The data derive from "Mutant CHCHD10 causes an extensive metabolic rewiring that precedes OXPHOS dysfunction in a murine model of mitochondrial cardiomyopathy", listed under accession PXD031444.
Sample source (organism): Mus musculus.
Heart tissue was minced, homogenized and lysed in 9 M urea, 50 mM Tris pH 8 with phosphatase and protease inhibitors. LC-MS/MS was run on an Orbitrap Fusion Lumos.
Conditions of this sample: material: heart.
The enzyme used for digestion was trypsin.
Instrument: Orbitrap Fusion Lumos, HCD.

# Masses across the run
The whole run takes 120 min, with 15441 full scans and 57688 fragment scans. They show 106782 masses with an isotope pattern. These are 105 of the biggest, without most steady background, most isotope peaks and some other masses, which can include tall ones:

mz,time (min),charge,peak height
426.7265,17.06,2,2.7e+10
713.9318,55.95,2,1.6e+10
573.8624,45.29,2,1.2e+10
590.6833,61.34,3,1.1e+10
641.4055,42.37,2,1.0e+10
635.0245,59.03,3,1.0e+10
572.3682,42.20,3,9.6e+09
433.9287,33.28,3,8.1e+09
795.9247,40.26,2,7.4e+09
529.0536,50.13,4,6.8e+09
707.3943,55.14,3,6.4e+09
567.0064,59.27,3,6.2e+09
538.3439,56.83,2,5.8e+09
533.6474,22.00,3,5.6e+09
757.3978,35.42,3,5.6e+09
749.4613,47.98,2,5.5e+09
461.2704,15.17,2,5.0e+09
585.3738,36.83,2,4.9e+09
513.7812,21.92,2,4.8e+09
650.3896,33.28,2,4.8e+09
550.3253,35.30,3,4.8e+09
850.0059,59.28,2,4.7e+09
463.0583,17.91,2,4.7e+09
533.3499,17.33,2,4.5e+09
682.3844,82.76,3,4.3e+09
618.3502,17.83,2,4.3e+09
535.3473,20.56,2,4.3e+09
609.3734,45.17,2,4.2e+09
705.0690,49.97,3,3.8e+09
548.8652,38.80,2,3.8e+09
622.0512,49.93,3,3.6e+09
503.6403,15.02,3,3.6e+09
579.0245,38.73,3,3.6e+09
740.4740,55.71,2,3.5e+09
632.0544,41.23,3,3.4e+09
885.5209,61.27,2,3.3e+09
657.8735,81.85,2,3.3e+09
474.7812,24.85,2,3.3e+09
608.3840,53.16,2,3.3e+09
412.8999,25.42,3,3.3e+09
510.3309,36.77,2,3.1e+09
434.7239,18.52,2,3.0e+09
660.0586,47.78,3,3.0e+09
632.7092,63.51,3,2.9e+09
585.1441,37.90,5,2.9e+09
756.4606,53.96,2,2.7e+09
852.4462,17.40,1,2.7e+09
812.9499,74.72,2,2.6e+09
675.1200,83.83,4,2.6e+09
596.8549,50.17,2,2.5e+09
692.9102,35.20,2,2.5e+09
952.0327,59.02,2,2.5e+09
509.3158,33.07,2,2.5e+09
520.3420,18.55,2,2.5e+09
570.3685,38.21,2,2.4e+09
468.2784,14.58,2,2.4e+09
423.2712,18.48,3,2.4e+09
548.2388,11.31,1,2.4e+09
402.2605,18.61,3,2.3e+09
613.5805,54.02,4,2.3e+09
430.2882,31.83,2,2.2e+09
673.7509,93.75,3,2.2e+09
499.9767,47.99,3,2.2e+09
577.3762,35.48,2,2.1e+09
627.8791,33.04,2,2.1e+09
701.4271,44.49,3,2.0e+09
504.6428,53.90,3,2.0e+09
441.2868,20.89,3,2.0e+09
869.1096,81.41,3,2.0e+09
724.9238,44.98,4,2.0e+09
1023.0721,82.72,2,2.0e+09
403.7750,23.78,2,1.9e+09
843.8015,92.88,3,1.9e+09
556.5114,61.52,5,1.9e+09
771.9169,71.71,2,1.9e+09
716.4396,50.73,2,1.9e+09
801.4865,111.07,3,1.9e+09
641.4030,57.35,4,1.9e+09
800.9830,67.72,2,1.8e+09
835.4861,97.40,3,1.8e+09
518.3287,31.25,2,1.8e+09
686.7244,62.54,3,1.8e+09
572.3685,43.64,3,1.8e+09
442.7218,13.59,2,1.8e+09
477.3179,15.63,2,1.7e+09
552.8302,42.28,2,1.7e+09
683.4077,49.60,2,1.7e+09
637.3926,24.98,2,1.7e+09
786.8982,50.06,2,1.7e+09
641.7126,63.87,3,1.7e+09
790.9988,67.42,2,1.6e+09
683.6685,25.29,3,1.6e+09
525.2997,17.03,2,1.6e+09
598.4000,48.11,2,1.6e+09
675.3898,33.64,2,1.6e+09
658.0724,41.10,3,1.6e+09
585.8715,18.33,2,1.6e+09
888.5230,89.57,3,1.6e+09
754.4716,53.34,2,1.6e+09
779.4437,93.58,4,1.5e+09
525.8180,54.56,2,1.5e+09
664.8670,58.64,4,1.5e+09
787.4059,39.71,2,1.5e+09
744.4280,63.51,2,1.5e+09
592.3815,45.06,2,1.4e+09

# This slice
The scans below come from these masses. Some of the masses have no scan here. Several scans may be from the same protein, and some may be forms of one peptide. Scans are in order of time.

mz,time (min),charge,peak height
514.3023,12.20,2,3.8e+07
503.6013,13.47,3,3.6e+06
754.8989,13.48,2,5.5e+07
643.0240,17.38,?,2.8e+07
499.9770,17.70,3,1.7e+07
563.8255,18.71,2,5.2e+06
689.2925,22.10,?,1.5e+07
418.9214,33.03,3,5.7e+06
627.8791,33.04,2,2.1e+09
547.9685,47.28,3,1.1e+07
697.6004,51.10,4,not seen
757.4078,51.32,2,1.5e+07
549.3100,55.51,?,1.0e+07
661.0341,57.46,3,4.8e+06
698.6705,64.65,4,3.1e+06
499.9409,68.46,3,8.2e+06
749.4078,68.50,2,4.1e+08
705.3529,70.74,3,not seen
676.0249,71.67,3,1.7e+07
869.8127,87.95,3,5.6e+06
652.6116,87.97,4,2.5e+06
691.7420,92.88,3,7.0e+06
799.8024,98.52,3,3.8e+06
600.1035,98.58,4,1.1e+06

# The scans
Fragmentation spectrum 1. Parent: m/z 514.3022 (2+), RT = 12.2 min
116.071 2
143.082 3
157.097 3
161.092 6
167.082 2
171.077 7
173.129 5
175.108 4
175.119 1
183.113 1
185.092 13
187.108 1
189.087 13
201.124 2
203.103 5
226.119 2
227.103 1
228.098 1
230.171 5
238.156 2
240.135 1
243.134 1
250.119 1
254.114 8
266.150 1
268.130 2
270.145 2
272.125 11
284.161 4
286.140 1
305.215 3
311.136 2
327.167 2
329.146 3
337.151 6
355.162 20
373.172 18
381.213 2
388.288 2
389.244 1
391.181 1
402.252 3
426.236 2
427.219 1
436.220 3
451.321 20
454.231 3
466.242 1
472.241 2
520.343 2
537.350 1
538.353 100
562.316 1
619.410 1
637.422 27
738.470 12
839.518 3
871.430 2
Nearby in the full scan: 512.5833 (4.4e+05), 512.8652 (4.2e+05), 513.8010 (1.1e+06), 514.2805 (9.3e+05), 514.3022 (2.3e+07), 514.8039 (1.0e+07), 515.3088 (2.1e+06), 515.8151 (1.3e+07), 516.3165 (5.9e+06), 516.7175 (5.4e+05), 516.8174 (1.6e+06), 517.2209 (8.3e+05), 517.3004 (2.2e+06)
Fragment ions: 451.32 [y(1) +K[TMTpro]] | 538.35 [y(2) +S] | 637.42 [y(3) +V] | 738.47 [y(4) +T] | 839.52 [y(5) +T] | 189.09 [b(2) +ST] | 391.18 [b(4) +TT] | 520.34 [y(2)-H2O] | 619.41 [y(3)-H2O] | 171.08 [b(2)-H2O] | 272.13 [b(3)-H2O] | 373.17 [b(4)-H2O] | 472.24 [b(5)-H2O] | 161.09 [a(2)] | 173.13 [internal TV-CO] | 175.11 [internal TT-CO] | 183.11 [internal TV-H2O] | 185.09 [internal TT-H2O] | 187.11 [internal VS] | 201.12 [internal TV] | 203.10 [internal TT] | 305.22 [intact tag]
Match: STTTVSK[TMTpro]
Confidence in the match: very strong
Protein: LIM domain-binding protein 3 (Ldb3, Q9JKS4)

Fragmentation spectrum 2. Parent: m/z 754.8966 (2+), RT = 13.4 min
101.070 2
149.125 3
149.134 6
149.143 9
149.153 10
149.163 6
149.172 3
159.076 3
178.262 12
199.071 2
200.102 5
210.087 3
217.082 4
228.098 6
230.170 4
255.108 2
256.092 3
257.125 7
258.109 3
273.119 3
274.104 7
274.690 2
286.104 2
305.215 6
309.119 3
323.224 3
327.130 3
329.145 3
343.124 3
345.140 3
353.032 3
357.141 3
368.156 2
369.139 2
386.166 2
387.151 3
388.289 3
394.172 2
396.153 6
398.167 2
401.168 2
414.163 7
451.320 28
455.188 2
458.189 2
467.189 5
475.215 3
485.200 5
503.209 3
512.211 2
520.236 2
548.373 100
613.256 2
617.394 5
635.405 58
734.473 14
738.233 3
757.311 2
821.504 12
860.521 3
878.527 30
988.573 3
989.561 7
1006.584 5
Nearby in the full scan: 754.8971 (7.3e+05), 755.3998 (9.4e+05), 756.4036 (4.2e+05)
Fragment ions: 451.32 [y(1) +K[TMTpro]] | 548.37 [y(2) +P] | 635.41 [y(3) +S] | 734.47 [y(4) +V] | 821.50 [y(5) +S] | 878.53 [y(6) +G] | 1006.58 [y(7) +Q] | 159.08 [b(2) +AS] | 503.21 [b(6)] | 617.39 [y(3)-H2O] | 860.52 [y(6)-H2O] | 988.57 [y(7)-H2O] | 989.56 [y(7)-NH3] | 228.10 [b(3)-H2O] | 357.14 [b(4)-H2O] | 414.16 [b(5)-H2O] | 485.20 [b(6)-H2O] | 613.26 [b(7)-H2O] | 757.31 [b(9)-H2O] | 475.22 [a(6)] | 199.07 [internal SE-H2O] | 200.10 [internal AQ] | 217.08 [internal SE] | 255.11 [internal QGS-H2O] | 256.09 [internal SEG-H2O] | 257.13 [internal GAQ] | 258.11 [internal EGA] | 273.12 [internal QGS] | 274.10 [internal SEG] | 345.14 [internal SEGA] | 386.17 [internal EGAQ] | 101.07 [imm. Q] | 305.22 [intact tag]
Match: ASSEGAQGSVSPK[TMTpro]
Confidence in the match: very strong
Protein: LIM domain-binding protein 3 (Ldb3, Q9JKS4)

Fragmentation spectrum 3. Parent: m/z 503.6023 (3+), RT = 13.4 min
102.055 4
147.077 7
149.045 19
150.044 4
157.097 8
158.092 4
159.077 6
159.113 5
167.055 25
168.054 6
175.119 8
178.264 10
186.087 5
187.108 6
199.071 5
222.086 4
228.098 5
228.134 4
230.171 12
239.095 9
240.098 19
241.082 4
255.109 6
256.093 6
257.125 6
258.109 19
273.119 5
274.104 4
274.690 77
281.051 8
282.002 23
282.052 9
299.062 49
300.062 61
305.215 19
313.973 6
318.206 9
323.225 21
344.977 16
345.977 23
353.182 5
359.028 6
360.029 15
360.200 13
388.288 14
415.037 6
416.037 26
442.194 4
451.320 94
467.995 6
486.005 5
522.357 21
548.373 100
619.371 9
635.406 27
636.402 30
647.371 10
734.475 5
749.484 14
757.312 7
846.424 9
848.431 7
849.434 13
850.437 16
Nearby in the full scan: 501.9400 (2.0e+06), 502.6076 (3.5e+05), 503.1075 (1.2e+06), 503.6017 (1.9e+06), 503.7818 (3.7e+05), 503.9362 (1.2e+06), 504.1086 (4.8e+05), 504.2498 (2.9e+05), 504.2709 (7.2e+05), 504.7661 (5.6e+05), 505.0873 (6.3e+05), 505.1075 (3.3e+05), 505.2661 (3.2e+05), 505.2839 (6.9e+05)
Same neutral mass as scan 2, in a different charge state and at about the same time. The peaks in common include scan 2's b(2), y(1), y(2), y(3) and y(4).
Fragment ions: 451.32 [y(1) +K[TMTpro]] | 548.37 [y(2) +P] | 274.69 [y(2)^2] | 635.41 [y(3) +S] | 318.21 [y(3)^2] | 734.48 [y(4) +V] | 159.08 [b(2) +AS] | 228.10 [b(3)-H2O] | 757.31 [b(9)-H2O] | 240.10 [internal EGA-H2O] | 255.11 [internal QGS-H2O] | 256.09 [internal SEG-H2O] | 257.13 [internal GAQ] | 258.11 [internal EGA] | 273.12 [internal QGS] | 274.10 [internal SEG] | 102.06 [imm. E] | 305.22 [intact tag]
Match: ASSEGAQGSVSPK[TMTpro]
Confidence in the match: moderate
Protein: LIM domain-binding protein 3 (Ldb3, Q9JKS4), if the peptide is right

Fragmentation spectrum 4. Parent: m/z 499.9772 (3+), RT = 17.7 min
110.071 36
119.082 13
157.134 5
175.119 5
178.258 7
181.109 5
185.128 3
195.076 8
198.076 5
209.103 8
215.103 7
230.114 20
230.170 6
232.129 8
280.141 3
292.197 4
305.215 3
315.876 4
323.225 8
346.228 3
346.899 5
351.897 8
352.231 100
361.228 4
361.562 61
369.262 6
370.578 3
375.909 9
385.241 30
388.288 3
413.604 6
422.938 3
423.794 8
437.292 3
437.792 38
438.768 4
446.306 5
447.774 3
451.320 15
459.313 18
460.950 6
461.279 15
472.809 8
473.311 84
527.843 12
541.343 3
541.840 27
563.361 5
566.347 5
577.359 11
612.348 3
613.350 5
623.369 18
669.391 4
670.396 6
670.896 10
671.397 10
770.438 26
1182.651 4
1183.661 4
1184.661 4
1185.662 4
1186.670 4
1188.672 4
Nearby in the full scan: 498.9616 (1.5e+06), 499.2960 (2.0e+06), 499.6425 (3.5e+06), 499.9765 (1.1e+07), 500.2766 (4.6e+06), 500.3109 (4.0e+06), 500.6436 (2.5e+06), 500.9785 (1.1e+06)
Fragment ions: 232.13 [y(2) +NV] | 369.26 [b(1)^2 +[TMTpro]-K[TMTpro]] | 437.79 [b(2)^2 +H] | 473.31 [b(3)^2 +A] | 541.84 [b(4)^2 +H] | 577.36 [b(5)^2 +A] | 215.10 [y(2)-NH3] | 280.14 [internal AHA] | 110.07 [imm. H] | 305.22 [intact tag]
Match: [TMTpro]-K[TMTpro]HAHAINV
Confidence in the match: very strong
Protein: LIM domain-binding protein 3 (Ldb3, Q9JKS4)

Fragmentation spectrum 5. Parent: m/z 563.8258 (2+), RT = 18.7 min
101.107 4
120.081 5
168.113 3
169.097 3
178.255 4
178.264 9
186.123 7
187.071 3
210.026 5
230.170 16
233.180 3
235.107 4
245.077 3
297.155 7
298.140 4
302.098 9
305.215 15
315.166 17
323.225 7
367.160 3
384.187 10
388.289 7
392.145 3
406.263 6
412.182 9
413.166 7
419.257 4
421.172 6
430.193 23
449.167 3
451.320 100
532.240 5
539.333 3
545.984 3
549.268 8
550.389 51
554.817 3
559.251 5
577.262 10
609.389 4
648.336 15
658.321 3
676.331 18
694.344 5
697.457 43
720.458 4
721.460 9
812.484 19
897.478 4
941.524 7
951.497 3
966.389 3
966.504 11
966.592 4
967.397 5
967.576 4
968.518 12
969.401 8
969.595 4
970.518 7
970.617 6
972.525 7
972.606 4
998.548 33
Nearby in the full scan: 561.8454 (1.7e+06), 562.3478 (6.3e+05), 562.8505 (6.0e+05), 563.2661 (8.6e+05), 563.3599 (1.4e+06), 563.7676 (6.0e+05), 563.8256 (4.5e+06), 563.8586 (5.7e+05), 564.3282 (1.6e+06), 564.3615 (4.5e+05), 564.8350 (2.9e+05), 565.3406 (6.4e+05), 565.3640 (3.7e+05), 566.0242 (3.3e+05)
Fragment ions: nothing assigned
Match: unassigned

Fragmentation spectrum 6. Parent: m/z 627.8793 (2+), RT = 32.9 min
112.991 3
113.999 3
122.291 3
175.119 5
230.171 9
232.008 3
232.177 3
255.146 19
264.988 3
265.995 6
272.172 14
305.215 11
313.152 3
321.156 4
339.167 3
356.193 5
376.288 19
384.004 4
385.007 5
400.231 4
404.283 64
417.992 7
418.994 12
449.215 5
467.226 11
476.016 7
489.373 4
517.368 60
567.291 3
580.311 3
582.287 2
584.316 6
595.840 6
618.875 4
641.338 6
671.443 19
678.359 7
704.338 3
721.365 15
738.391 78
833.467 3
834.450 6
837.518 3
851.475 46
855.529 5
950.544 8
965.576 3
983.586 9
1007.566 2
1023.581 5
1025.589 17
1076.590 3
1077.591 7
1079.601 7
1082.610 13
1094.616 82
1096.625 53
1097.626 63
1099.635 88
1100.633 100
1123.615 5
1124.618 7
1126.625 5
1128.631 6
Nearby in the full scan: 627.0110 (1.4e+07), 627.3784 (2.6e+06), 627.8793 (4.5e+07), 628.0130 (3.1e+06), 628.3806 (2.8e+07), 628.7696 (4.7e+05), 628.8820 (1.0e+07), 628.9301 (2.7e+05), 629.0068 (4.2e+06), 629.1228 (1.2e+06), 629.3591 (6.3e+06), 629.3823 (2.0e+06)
Fragment ions: 175.12 [y(1) +R] | 272.17 [y(2) +P] | 400.23 [y(3) +Q] | 584.32 [y(5) +PS] | 641.34 [y(6) +G] | 738.39 [y(7) +P] | 851.48 [y(8) +L] | 404.28 [b(1) +[TMTpro]-V] | 517.37 [b(2) +L] | 671.44 [b(4) +PG] | 855.53 [b(6) +PS] | 983.59 [b(7) +Q] | 255.15 [y(2)-NH3] | 567.29 [y(5)-NH3] | 721.37 [y(7)-NH3] | 833.47 [y(8)-H2O] | 834.45 [y(8)-NH3] | 837.52 [b(6)-H2O] | 965.58 [b(7)-H2O] | 376.29 [a(1)] | 489.37 [a(2)] | 618.88 [prec-H2O^2] | 313.15 [internal PSQ] | 339.17 [internal PGPS] | 467.23 [internal PGPSQ] | 305.22 [intact tag]
Match: [TMTpro]-VLPGPSQPR
Confidence in the match: very strong
Protein: LIM domain-binding protein 3 (Ldb3, Q9JKS4)

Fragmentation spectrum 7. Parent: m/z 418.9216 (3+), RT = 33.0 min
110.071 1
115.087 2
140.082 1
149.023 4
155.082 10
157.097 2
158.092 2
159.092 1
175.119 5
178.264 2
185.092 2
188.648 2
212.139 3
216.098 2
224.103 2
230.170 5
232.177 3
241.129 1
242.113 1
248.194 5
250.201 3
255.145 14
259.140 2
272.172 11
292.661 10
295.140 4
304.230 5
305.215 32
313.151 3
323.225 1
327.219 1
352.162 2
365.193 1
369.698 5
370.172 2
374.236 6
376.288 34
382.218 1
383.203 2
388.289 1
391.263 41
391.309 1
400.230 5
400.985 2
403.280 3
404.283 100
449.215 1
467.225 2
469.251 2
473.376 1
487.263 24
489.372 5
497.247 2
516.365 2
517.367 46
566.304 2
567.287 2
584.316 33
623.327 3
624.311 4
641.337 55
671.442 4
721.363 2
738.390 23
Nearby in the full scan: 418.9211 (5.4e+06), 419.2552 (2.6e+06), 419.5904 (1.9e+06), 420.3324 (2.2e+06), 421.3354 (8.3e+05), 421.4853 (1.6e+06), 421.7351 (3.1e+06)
The same neutral mass as scan 6, at another charge and at about the same time. The peaks in common include that scan's b(2), b(4), y(1), y(2), y(3), y(5), y(6) and y(7).
Fragment ions: 175.12 [y(1) +R] | 272.17 [y(2) +P] | 400.23 [y(3) +Q] | 487.26 [y(4) +S] | 584.32 [y(5) +P] | 292.66 [y(5)^2] | 641.34 [y(6) +G] | 738.39 [y(7) +P] | 369.70 [y(7)^2] | 404.28 [b(1) +[TMTpro]-V] | 517.37 [b(2) +L] | 671.44 [b(4) +PG] | 158.09 [y(1)-NH3] | 255.15 [y(2)-NH3] | 382.22 [y(3)-H2O] | 383.20 [y(3)-NH3] | 469.25 [y(4)-H2O] | 566.30 [y(5)-H2O] | 567.29 [y(5)-NH3] | 623.33 [y(6)-H2O] | 624.31 [y(6)-NH3] | 721.36 [y(7)-NH3] | 376.29 [a(1)] | 489.37 [a(2)] | 155.08 [internal PG] | 157.10 [internal PS-CO] | 185.09 [internal PS] | 216.10 [internal SQ] | 224.10 [internal GPS-H2O] | 242.11 [internal GPS] | 295.14 [internal PSQ-H2O] | 313.15 [internal PSQ] | 370.17 [internal GPSQ] | 467.23 [internal PGPSQ] | 305.22 [intact tag]
Match: [TMTpro]-VLPGPSQPR
Confidence in the match: very strong
Protein: LIM domain-binding protein 3 (Ldb3, Q9JKS4)

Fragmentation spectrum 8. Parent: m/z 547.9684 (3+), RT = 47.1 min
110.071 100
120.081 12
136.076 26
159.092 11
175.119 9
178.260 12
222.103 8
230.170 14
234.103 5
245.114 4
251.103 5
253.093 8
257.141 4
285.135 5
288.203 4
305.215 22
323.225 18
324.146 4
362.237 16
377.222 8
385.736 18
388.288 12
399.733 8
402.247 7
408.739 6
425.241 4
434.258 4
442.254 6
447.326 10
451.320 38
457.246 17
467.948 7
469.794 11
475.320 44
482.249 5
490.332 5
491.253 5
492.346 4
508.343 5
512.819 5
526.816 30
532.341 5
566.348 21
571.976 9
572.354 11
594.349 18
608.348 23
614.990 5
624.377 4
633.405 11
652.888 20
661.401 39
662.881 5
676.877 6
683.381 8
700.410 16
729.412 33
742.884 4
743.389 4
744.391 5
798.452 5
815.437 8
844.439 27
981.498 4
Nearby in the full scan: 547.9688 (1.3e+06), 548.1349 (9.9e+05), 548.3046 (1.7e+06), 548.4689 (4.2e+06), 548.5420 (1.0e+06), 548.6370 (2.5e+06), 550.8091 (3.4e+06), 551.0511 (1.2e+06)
Fragment ions: nothing assigned
Match: none found

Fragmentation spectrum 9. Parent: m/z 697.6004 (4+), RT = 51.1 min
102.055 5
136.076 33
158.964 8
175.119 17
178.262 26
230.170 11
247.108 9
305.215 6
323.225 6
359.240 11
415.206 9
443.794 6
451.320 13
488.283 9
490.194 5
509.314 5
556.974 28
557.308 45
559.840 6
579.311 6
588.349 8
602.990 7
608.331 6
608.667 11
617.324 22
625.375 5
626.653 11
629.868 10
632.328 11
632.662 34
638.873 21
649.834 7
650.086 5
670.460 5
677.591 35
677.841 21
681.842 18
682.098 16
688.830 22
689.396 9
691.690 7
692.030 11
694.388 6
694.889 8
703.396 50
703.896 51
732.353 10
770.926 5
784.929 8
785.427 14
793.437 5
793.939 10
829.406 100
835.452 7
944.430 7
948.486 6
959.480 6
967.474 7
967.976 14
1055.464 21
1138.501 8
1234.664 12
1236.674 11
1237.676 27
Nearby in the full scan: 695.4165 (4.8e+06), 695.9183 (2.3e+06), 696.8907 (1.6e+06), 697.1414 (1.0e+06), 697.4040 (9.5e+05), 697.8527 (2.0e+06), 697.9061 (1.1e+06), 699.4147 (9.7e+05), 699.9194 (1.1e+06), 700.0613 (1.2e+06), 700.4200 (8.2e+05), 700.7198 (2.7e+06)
Fragment ions: 175.12 [y(1) +R] | 359.24 [y(3) +AL] | 488.28 [y(4) +E] | 617.32 [y(5) +E] | 732.35 [y(6) +D] | 829.41 [y(7) +P] | 415.21 [y(7)^2] | 944.43 [y(8) +D] | 443.79 [b(5)^2] | 509.31 [b(6)^2 +M] | 559.84 [b(7)^2 +T] | 588.35 [b(8)^2 +G] | 638.87 [b(9)^2 +T] | 703.40 [b(10)^2 +E] | 784.93 [b(11)^2 +Y] | 1055.46 [y(9)-NH3] | 670.46 [b(3)-NH3] | 629.87 [b(9)-H2O^2] | 694.39 [b(10)-H2O^2] | 102.06 [imm. E] | 136.08 [imm. Y] | 305.22 [intact tag] | 694.89 [b(10)-H2O^2 isotope] | 703.90 [b(10)^2 isotope] | 785.43 [b(11)^2 isotope]
Match: [TMTpro]-RILAQMTGTEYM[Oxidation]QDPDEEALR
Confidence in the match: very strong
Protein: LIM domain-binding protein 3 (Ldb3, Q9JKS4)

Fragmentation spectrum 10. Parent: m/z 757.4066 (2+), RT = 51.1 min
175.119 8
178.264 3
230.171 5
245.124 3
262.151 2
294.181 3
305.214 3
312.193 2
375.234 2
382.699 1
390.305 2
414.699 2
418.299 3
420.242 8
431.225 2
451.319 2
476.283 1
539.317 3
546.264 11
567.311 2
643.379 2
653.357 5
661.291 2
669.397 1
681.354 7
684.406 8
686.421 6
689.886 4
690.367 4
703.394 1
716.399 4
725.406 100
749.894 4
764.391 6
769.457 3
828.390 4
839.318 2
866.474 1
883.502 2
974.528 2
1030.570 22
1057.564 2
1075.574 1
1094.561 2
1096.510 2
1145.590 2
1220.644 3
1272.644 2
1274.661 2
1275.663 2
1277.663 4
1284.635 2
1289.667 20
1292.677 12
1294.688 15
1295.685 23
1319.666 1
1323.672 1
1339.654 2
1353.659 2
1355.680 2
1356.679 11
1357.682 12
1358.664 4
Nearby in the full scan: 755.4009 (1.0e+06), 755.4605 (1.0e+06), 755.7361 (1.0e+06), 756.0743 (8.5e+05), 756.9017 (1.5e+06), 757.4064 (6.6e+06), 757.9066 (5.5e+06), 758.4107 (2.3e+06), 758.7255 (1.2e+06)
Fragment ions: 175.12 [y(1) +R] | 262.15 [y(2) +S] | 375.23 [y(3) +I] | 476.28 [y(4) +T] | 686.42 [y(6) +PL] | 1094.56 [y(9) +FNM[Oxidation]] | 420.24 [b(1) +[TMTpro]-D] | 567.31 [b(2) +F] | 681.35 [b(3) +N] | 828.39 [b(4) +M[Oxidation]] | 245.12 [y(2)-NH3] | 669.40 [y(6)-NH3] | 769.46 [y(7)-CH4SO] | 883.50 [y(8)-CH4SO] | 1030.57 [y(9)-CH4SO] | 764.39 [b(4)-CH4SO] | 974.53 [b(6)-CH4SO] | 1075.57 [b(7)-CH4SO] | 539.32 [a(2)] | 653.36 [a(3)] | 725.41 [prec-CH4SO^2] | 305.21 [intact tag]
Match: [TMTpro]-DFNM[Oxidation]PLTISR
Confidence in the match: strong
Protein: LIM domain-binding protein 3 (Ldb3, Q9JKS4)

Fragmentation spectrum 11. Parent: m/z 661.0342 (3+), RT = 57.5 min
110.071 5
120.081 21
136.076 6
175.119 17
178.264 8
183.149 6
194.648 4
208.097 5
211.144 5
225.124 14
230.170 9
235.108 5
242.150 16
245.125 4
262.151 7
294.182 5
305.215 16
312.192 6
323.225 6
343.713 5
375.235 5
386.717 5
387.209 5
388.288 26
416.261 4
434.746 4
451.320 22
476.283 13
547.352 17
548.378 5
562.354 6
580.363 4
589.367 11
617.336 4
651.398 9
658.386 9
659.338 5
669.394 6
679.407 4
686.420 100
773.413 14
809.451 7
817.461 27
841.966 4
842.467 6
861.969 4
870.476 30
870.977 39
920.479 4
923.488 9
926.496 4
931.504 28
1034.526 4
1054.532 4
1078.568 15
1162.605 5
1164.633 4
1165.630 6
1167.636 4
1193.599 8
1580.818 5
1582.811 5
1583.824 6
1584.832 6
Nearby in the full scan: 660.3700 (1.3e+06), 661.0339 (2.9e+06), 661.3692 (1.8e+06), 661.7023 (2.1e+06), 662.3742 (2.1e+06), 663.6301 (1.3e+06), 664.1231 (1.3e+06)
Compared with scan 10, this peptide measures about 467.28 Da heavier. Shared peaks include scan 10's y(1), y(2), y(3), y(4) and y(6).
Fragment ions: 175.12 [y(1) +R] | 262.15 [y(2) +S] | 375.24 [y(3) +I] | 476.28 [y(4) +T] | 589.37 [y(5) +L] | 686.42 [y(6) +P] | 343.71 [y(6)^2] | 817.46 [y(7) +M] | 931.50 [y(8) +N] | 1078.57 [y(9) +F] | 1193.60 [y(10) +D] | 841.97 [y(12)^2 +GK[TMTpro]] | 870.48 [y(13)^2 +G] | 242.15 [b(2) +LQ] | 1164.63 [b(8)] | 245.13 [y(2)-NH3] | 669.39 [y(6)-NH3] | 861.97 [y(13)-NH3^2] | 225.12 [b(2)-NH3] | 183.15 [internal PL-CO] | 211.14 [internal PL] | 294.18 [internal PLT-H2O] | 312.19 [internal PLT] | 547.35 [internal GGK[TMTpro]] | 809.45 [internal K[TMTpro]DFN] | 120.08 [imm. F] | 305.22 [intact tag] | 842.47 [y(12)^2 isotope] | 870.98 [y(13)^2 isotope]
Match: LQGGK[TMTpro]DFNMPLTISR
Confidence in the match: very strong
Protein: LIM domain-binding protein 3 (Ldb3, Q9JKS4)

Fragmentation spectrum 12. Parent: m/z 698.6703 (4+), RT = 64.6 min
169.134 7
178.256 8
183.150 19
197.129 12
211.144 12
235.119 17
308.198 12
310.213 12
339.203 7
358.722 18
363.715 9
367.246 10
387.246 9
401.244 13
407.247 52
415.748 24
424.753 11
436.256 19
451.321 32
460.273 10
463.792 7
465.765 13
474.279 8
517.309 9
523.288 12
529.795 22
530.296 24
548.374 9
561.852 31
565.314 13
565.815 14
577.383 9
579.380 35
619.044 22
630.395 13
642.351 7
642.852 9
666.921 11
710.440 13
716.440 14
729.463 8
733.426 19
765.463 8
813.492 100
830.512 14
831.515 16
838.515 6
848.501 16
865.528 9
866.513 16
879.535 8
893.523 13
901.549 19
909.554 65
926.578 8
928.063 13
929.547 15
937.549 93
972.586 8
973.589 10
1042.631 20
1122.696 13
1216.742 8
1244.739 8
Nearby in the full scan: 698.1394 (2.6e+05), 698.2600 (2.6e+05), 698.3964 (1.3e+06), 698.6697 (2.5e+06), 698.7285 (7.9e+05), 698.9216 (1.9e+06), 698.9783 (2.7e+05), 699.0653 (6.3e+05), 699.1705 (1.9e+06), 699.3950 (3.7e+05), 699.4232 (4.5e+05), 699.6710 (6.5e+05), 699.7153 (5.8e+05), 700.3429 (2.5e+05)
Fragment ions: 451.32 [y(1) +K[TMTpro]] | 579.38 [y(2) +Q] | 716.44 [y(3) +H] | 358.72 [y(3)^2] | 813.49 [y(4) +P] | 407.25 [y(4)^2] | 926.58 [y(5) +I] | 463.79 [y(5)^2] | 1122.70 [y(7) +PV] | 561.85 [y(7)^2] | 666.92 [y(9)^2 +PL] | 710.44 [y(10)^2 +S] | 879.54 [y(13)^2 +PIQ] | 928.06 [y(14)^2 +P] | 619.04 [y(14)^3] | 367.25 [b(3) +RPI] | 577.38 [b(5) +PI] | 765.46 [b(7) +ST] | 866.51 [b(8) +T] | 937.55 [b(9) +A] | 1244.74 [b(12) +PPI] | 909.55 [y(5)-NH3] | 848.50 [b(8)-H2O] | 424.75 [b(8)-H2O^2] | 460.27 [b(9)-H2O^2] | 838.52 [a(8)] | 1216.74 [a(12)] | 169.13 [internal PV-CO] | 183.15 [internal PI-CO] | 197.13 [internal PV] | 211.14 [internal PI] | 235.12 [internal PH] | 308.20 [internal PIP] | 310.21 [internal LPV] | 339.20 [internal PIQ] | 436.26 [internal PPIQ] | 523.29 [internal PPIQS]
Match: RPIPISTTAPPIQSPLPVIPHQK[TMTpro]
Confidence in the match: very strong
Protein: LIM domain-binding protein 3 (Ldb3, Q9JKS4)

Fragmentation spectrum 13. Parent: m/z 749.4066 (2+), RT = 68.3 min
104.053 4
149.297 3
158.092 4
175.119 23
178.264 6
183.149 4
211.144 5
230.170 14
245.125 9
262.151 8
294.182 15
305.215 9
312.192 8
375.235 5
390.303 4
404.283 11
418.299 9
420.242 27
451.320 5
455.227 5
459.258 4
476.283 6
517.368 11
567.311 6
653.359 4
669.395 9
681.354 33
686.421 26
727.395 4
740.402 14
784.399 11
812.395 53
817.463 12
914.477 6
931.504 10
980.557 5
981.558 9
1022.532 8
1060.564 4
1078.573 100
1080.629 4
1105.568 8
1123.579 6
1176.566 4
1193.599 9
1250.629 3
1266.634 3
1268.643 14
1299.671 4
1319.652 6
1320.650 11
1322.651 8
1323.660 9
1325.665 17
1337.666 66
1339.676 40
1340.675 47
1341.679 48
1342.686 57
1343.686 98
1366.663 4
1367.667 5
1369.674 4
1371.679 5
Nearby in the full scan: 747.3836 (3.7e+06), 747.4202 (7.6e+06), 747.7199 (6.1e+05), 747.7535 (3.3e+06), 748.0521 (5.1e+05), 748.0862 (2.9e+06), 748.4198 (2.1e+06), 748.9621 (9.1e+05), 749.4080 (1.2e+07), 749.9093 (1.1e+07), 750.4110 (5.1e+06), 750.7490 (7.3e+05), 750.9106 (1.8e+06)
Compared with scan 10, the neutral mass is about 16.00 Da lighter. Shared peaks include that scan's b(1), b(2), b(3), y(1), y(2), y(3), y(4) and y(6). Moved by the same mass: scan 10's b(4) to 812.40, y(9) to 1078.57.
Fragment ions: 175.12 [y(1) +R] | 262.15 [y(2) +S] | 375.24 [y(3) +I] | 476.28 [y(4) +T] | 686.42 [y(6) +PL] | 817.46 [y(7) +M] | 931.50 [y(8) +N] | 1078.57 [y(9) +F] | 420.24 [b(1) +[TMTpro]-D] | 567.31 [b(2) +F] | 681.35 [b(3) +N] | 812.40 [b(4) +M] | 1022.53 [b(6) +PL] | 1123.58 [b(7) +T] | 158.09 [y(1)-NH3] | 245.13 [y(2)-NH3] | 459.26 [y(4)-NH3] | 669.40 [y(6)-NH3] | 914.48 [y(8)-NH3] | 1060.56 [y(9)-H2O] | 1105.57 [b(7)-H2O] | 653.36 [a(3)] | 784.40 [a(4)] | 740.40 [prec-H2O^2] | 294.18 [internal PLT-H2O] | 312.19 [internal PLT] | 104.05 [imm. M] | 305.22 [intact tag]
Match: [TMTpro]-DFNMPLTISR
Confidence in the match: very strong
Protein: LIM domain-binding protein 3 (Ldb3, Q9JKS4)

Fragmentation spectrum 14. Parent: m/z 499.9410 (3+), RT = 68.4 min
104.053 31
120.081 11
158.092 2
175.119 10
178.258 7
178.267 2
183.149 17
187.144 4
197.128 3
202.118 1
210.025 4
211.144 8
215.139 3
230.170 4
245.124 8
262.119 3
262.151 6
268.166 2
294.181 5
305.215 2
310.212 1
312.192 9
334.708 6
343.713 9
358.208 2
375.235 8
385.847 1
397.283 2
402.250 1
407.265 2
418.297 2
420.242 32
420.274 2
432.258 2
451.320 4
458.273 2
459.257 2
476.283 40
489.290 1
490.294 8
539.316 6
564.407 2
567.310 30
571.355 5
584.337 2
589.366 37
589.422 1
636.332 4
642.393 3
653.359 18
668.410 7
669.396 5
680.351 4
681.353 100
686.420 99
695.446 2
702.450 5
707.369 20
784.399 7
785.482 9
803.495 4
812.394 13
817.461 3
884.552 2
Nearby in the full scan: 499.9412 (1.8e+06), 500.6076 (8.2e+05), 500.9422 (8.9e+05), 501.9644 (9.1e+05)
Same neutral mass as scan 13, in a different charge state and at about the same time. The peaks in common include that scan's b(3), b(4), y(1), y(2), y(3), y(4), y(6) and y(7).
Fragment ions: 175.12 [y(1) +R] | 262.15 [y(2) +S] | 375.24 [y(3) +I] | 476.28 [y(4) +T] | 589.37 [y(5) +L] | 686.42 [y(6) +P] | 343.71 [y(6)^2] | 817.46 [y(7) +M] | 420.24 [b(1) +[TMTpro]-D] | 567.31 [b(2) +F] | 681.35 [b(3) +N] | 812.39 [b(4) +M] | 158.09 [y(1)-NH3] | 245.12 [y(2)-NH3] | 358.21 [y(3)-NH3] | 458.27 [y(4)-H2O] | 459.26 [y(4)-NH3] | 571.36 [y(5)-H2O] | 668.41 [y(6)-H2O] | 669.40 [y(6)-NH3] | 334.71 [y(6)-H2O^2] | 539.32 [a(2)] | 653.36 [a(3)] | 784.40 [a(4)] | 183.15 [internal PL-CO] | 187.14 [internal LT-CO] | 197.13 [internal LT-H2O] | 211.14 [internal PL] | 215.14 [internal LT] | 262.12 [internal FN] | 294.18 [internal PLT-H2O] | 312.19 [internal PLT] | 104.05 [imm. M] | 120.08 [imm. F] | 305.22 [intact tag]
Match: [TMTpro]-DFNMPLTISR
Confidence in the match: very strong
Protein: LIM domain-binding protein 3 (Ldb3, Q9JKS4)

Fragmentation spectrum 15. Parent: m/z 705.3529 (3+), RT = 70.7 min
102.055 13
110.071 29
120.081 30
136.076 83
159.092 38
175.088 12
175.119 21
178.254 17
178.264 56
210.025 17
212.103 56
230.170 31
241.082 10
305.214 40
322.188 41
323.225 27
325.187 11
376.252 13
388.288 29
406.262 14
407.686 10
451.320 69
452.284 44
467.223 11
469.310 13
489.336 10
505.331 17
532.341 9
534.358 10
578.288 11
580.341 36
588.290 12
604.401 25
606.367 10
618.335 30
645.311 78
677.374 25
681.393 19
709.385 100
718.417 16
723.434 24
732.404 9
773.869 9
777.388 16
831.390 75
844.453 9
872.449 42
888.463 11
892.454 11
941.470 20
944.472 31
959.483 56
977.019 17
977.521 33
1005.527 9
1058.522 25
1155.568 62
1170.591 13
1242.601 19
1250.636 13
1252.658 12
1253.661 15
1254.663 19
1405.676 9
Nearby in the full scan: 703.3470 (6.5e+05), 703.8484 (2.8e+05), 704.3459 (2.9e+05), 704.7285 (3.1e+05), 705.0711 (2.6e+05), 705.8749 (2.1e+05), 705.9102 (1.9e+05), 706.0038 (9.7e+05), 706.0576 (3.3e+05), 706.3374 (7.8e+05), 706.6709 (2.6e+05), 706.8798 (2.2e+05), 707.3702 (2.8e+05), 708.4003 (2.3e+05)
Fragment ions: 175.12 [y(1) +R] | 322.19 [y(2) +F] | 588.29 [y(4) +HE] | 645.31 [y(5) +G] | 831.39 [y(6) +W] | 944.47 [y(7) +L] | 1058.52 [y(8) +N] | 1155.57 [y(9) +P] | 578.29 [y(9)^2] | 1242.60 [y(10) +S] | 1405.68 [y(11) +Y] | 452.28 [b(1) +[TMTpro]-F] | 580.34 [b(2) +Q] | 709.39 [b(3) +E] | 872.45 [b(4) +Y] | 959.48 [b(5) +S] | 1170.59 [b(7) +PN] | 407.69 [y(6)-NH3^2] | 941.47 [b(5)-H2O] | 681.39 [a(3)] | 844.45 [a(4)] | 212.10 [internal PN] | 325.19 [internal PNL] | 102.06 [imm. E] | 110.07 [imm. H] | 120.08 [imm. F] | 136.08 [imm. Y] | 159.09 [imm. W] | 305.21 [intact tag]
Match: [TMTpro]-FQEYSPNLWGHEFR
Confidence in the match: very strong
Protein: Ephrin-B3 (Efnb3, O35393)

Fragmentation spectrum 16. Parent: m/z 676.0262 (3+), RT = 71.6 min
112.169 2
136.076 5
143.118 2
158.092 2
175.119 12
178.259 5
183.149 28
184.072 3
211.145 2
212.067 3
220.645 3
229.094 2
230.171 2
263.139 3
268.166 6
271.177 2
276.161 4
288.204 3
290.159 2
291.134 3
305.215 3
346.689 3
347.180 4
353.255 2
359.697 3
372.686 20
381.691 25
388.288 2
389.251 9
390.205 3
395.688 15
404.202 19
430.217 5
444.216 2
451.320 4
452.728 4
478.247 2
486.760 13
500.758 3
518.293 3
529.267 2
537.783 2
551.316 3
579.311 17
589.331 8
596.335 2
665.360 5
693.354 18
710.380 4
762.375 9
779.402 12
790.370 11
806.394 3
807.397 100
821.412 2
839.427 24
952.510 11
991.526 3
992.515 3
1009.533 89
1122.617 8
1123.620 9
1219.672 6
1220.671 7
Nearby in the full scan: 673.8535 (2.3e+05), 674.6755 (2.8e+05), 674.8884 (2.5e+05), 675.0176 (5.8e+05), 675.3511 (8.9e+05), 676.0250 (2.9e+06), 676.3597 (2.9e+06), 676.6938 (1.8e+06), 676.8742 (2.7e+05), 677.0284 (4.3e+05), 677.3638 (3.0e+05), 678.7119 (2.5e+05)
Fragment ions: nothing assigned
Match: unidentified

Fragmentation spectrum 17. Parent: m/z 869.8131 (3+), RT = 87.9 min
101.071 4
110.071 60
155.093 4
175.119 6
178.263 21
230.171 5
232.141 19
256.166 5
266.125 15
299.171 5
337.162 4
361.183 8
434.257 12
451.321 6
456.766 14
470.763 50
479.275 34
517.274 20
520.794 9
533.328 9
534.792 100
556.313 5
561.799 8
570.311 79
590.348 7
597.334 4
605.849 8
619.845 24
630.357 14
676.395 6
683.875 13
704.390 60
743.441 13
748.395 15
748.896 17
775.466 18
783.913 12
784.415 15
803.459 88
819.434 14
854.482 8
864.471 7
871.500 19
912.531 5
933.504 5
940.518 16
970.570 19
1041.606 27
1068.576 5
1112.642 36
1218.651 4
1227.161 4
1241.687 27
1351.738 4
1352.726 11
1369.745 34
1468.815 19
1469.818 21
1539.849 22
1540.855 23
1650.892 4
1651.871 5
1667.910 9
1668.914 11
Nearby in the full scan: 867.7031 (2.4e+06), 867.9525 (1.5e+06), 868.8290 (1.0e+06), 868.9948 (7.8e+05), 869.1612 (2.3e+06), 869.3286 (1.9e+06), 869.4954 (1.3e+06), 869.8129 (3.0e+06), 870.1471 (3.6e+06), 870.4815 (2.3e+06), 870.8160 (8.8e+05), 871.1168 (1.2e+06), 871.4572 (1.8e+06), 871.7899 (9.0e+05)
Fragment ions: 175.12 [y(1) +R] | 232.14 [y(2) +G] | 361.18 [y(3) +E] | 517.27 [y(5) +GV] | 630.36 [y(6) +L] | 743.44 [y(7) +L] | 871.50 [y(8) +Q] | 970.57 [y(9) +V] | 1041.61 [y(10) +A] | 1112.64 [y(11) +A] | 1241.69 [y(12) +E] | 1369.75 [y(13) +Q] | 1468.82 [y(14) +V] | 1539.85 [y(15) +A] | 1667.91 [y(16) +Q] | 434.26 [b(1) +[TMTpro]-E] | 533.33 [b(2) +V] | 590.35 [b(3) +G] | 704.39 [b(4) +N] | 803.46 [b(5) +V] | 940.52 [b(6) +H] | 470.76 [b(6)^2] | 1068.58 [b(7) +Q] | 534.79 [b(7)^2] | 570.31 [b(8)^2 +A] | 619.85 [b(9)^2 +V] | 683.88 [b(10)^2 +Q] | 748.40 [b(11)^2 +E] | 783.91 [b(12)^2 +A] | 819.43 [b(13)^2 +A] | 854.48 [y(8)-NH3] | 1351.74 [y(13)-H2O] | 1352.73 [y(13)-NH3] | 1650.89 [y(16)-NH3] | 561.80 [b(8)-NH3^2] | 676.40 [a(4)] | 775.47 [a(5)] | 266.13 [internal HQ] | 299.17 [internal QAV] | 337.16 [internal HQA] | 101.07 [imm. Q] | 110.07 [imm. H] | 748.90 [b(11)^2 isotope] | 784.42 [b(12)^2 isotope] | 1469.82 [y(14) isotope] | 1540.86 [y(15) isotope] | 1668.91 [y(16) isotope]
Match: [TMTpro]-EVGNVHQAVQEAAVQLLGVEGR
Confidence in the match: very strong
Protein: Phenylalanine--tRNA ligase, mitochondrial (Fars2, Q99M01)

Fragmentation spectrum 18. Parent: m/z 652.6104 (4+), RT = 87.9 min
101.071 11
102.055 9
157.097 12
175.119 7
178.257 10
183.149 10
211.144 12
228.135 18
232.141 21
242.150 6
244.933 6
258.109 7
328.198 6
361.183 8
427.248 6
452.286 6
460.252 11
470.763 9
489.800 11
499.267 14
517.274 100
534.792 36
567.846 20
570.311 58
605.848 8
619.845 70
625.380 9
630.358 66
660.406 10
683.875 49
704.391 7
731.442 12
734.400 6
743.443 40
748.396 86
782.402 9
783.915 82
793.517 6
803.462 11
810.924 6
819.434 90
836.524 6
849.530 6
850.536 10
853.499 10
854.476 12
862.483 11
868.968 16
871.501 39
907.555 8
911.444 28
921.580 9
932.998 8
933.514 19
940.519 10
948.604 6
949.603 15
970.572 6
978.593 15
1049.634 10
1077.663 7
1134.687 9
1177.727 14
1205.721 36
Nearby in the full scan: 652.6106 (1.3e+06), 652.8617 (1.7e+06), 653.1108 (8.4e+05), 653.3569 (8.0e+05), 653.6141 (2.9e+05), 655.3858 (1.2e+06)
The same neutral mass as scan 17, at another charge and at about the same time. The peaks in common include scan 17's y(1), y(2), y(3), y(5), y(6), y(7), y(8) and y(9).
Fragment ions: 175.12 [y(1) +R] | 232.14 [y(2) +G] | 361.18 [y(3) +E] | 460.25 [y(4) +V] | 517.27 [y(5) +G] | 630.36 [y(6) +L] | 743.44 [y(7) +L] | 871.50 [y(8) +Q] | 970.57 [y(9) +V] | 704.39 [b(4)] | 803.46 [b(5) +V] | 940.52 [b(6) +H] | 470.76 [b(6)^2] | 534.79 [b(7)^2 +Q] | 570.31 [b(8)^2 +A] | 619.85 [b(9)^2 +V] | 683.88 [b(10)^2 +Q] | 748.40 [b(11)^2 +E] | 783.92 [b(12)^2 +A] | 819.43 [b(13)^2 +A] | 868.97 [b(14)^2 +V] | 933.00 [b(15)^2 +Q] | 499.27 [y(5)-H2O] | 853.50 [y(8)-H2O] | 854.48 [y(8)-NH3] | 427.25 [y(8)-H2O^2] | 810.92 [b(13)-NH3^2] | 157.10 [internal VG] | 228.14 [internal VQ] | 242.15 [internal QL] | 258.11 [internal QE] | 101.07 [imm. Q] | 102.06 [imm. E]
Match: [TMTpro]-EVGNVHQAVQEAAVQLLGVEGR
Confidence in the match: very strong
Protein: Phenylalanine--tRNA ligase, mitochondrial (Fars2, Q99M01)

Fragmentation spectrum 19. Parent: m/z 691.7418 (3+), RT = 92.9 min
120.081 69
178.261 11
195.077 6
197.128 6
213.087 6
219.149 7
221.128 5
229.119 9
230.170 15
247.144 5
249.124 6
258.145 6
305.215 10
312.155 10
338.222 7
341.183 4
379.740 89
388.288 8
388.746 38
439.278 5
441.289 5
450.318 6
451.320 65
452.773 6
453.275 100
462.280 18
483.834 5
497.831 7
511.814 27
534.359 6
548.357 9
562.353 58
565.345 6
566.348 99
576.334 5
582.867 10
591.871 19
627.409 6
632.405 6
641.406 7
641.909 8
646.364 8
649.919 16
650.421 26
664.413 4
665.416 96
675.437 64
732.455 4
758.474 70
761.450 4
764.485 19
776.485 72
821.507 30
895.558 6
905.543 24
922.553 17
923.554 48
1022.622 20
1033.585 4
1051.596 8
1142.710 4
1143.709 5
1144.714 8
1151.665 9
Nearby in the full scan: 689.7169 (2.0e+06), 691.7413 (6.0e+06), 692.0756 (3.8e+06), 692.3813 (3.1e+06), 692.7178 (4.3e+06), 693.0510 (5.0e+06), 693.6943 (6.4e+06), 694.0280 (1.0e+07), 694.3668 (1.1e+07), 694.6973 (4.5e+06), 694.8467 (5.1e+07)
Fragment ions: 451.32 [y(1) +K[TMTpro]] | 566.35 [y(2) +D] | 665.42 [y(3) +V] | 764.49 [y(4) +V] | 821.51 [y(5) +G] | 922.55 [y(6) +T] | 1051.60 [y(7) +E] | 562.35 [b(3) +[TMTpro]-SAV] | 675.44 [b(4) +I] | 776.49 [b(5) +T] | 923.55 [b(6) +F] | 1022.62 [b(7) +V] | 1151.67 [b(8) +E] | 452.77 [y(6)-H2O^2] | 1033.59 [y(7)-H2O] | 758.47 [b(5)-H2O] | 905.54 [b(6)-H2O] | 534.36 [a(3)] | 895.56 [a(6)] | 219.15 [internal FV-CO] | 221.13 [internal TF-CO] | 229.12 [internal VE] | 247.14 [internal FV] | 249.12 [internal TF] | 258.15 [internal TGV] | 120.08 [imm. F] | 305.22 [intact tag]
Match: [TMTpro]-SAVITFVETGVVDK[TMTpro]
Confidence in the match: very strong
Protein: N-myc-interactor (Nmi, O35309)

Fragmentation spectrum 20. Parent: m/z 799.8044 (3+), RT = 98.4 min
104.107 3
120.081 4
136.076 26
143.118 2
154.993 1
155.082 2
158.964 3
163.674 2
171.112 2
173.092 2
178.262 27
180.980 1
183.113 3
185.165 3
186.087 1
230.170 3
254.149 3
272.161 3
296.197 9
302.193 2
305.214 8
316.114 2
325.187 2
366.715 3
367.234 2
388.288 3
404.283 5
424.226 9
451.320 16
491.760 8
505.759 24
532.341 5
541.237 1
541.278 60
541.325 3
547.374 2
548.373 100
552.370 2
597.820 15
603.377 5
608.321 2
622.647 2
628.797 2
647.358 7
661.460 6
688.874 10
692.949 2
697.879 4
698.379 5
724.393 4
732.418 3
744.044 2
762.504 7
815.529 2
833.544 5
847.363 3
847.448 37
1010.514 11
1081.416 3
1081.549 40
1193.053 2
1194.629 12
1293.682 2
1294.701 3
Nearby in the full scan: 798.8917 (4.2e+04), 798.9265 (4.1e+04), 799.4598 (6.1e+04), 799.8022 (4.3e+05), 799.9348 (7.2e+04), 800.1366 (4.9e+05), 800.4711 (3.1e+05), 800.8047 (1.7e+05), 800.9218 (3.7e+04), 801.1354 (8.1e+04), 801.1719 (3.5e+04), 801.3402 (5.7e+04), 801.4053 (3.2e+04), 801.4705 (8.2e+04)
Fragment ions: 451.32 [y(1) +K[TMTpro]] | 548.37 [y(2) +P] | 661.46 [y(3) +L] | 762.50 [y(4) +T] | 833.54 [y(5) +A] | 404.28 [b(1) +[TMTpro]-V] | 532.34 [b(2) +Q] | 603.38 [b(3) +A] | 732.42 [b(4) +E] | 847.45 [b(5) +D] | 1010.51 [b(6) +Y] | 1081.55 [b(7) +A] | 1194.63 [b(8) +L] | 815.53 [y(5)-H2O] | 143.12 [internal AV-CO] | 155.08 [internal TA-H2O] | 171.11 [internal AV] | 173.09 [internal TA] | 254.15 [internal VTA-H2O] | 272.16 [internal VTA] | 316.11 [internal AED] | 136.08 [imm. Y] | 305.21 [intact tag]
Match: [TMTpro]-VQAEDYALVTAVATLPK[TMTpro]
Confidence in the match: very strong
Protein: Methionine--tRNA ligase, mitochondrial (Mars2, Q499X9)

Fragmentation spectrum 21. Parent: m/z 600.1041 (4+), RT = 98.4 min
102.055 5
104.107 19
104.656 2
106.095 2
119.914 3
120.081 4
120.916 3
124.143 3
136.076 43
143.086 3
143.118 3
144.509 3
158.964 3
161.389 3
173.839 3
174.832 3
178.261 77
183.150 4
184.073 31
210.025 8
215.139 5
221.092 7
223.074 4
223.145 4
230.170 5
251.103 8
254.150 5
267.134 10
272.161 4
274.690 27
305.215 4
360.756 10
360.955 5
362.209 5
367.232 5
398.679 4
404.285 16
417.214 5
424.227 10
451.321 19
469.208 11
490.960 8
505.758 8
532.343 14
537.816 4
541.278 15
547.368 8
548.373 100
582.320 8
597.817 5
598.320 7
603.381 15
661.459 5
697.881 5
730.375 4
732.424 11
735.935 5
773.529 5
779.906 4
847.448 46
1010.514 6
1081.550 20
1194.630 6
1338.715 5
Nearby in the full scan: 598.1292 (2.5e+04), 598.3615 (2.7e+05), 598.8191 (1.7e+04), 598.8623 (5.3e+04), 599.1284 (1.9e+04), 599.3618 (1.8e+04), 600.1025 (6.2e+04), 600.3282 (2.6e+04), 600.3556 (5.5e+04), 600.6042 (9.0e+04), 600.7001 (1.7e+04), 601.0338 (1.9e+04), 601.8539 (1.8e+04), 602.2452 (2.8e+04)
Same neutral mass as scan 20, in a different charge state and at about the same time. Recurring here: that scan's b(4), b(5), b(6), b(7), b(8), y(1), y(2) and y(3).
Fragment ions: 451.32 [y(1) +K[TMTpro]] | 548.37 [y(2) +P] | 274.69 [y(2)^2] | 661.46 [y(3) +L] | 404.29 [b(1) +[TMTpro]-V] | 532.34 [b(2) +Q] | 603.38 [b(3) +A] | 732.42 [b(4) +E] | 847.45 [b(5) +D] | 1010.51 [b(6) +Y] | 1081.55 [b(7) +A] | 1194.63 [b(8) +L] | 215.14 [internal TL] | 254.15 [internal VTA-H2O] | 272.16 [internal VTA] | 102.06 [imm. E] | 136.08 [imm. Y] | 305.22 [intact tag]
Match: [TMTpro]-VQAEDYALVTAVATLPK[TMTpro]
Confidence in the match: very strong
Protein: Methionine--tRNA ligase, mitochondrial (Mars2, Q499X9)

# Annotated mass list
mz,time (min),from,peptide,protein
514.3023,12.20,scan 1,STTTVSK[TMTpro],Ldb3
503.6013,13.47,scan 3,ASSEGAQGSVSPK[TMTpro] (uncertain),"Ldb3, if the peptide is right"
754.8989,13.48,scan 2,ASSEGAQGSVSPK[TMTpro],Ldb3
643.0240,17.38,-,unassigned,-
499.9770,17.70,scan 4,[TMTpro]-K[TMTpro]HAHAINV,Ldb3
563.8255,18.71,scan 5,unassigned,-
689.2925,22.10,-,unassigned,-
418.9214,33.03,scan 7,[TMTpro]-VLPGPSQPR,Ldb3
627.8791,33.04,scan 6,[TMTpro]-VLPGPSQPR,Ldb3
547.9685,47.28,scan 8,unassigned,-
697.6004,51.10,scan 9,[TMTpro]-RILAQMTGTEYM[Oxidation]QDPDEEALR,Ldb3
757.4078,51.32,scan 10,[TMTpro]-DFNM[Oxidation]PLTISR,Ldb3
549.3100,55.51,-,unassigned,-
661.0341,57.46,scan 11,LQGGK[TMTpro]DFNMPLTISR,Ldb3
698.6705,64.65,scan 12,RPIPISTTAPPIQSPLPVIPHQK[TMTpro],Ldb3
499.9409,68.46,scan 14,[TMTpro]-DFNMPLTISR,Ldb3
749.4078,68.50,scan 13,[TMTpro]-DFNMPLTISR,Ldb3
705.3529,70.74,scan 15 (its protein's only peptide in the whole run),[TMTpro]-FQEYSPNLWGHEFR,Efnb3 (rests on one peptide)
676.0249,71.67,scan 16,unassigned,-
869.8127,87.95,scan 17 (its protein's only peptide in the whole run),[TMTpro]-EVGNVHQAVQEAAVQLLGVEGR,Fars2 (rests on one peptide)
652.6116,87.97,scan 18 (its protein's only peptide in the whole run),[TMTpro]-EVGNVHQAVQEAAVQLLGVEGR,Fars2 (rests on one peptide)
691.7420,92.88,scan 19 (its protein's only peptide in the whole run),[TMTpro]-SAVITFVETGVVDK[TMTpro],Nmi (rests on one peptide)
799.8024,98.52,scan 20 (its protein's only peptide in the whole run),[TMTpro]-VQAEDYALVTAVATLPK[TMTpro],Mars2 (rests on one peptide)
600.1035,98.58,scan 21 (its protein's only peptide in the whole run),[TMTpro]-VQAEDYALVTAVATLPK[TMTpro],Mars2 (rests on one peptide)

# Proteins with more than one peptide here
- Scans 1, 2, 4, 6, 7, 9, 10, 11, 12, 13 and 14: 8 peptides of LIM domain-binding protein 3 (Ldb3, Q9JKS4). These scans cover residues 17-31, 85-107, 169-190, 273-293, 501-507 and 716-723 of its 723 residues. Scan 3 may belong here too.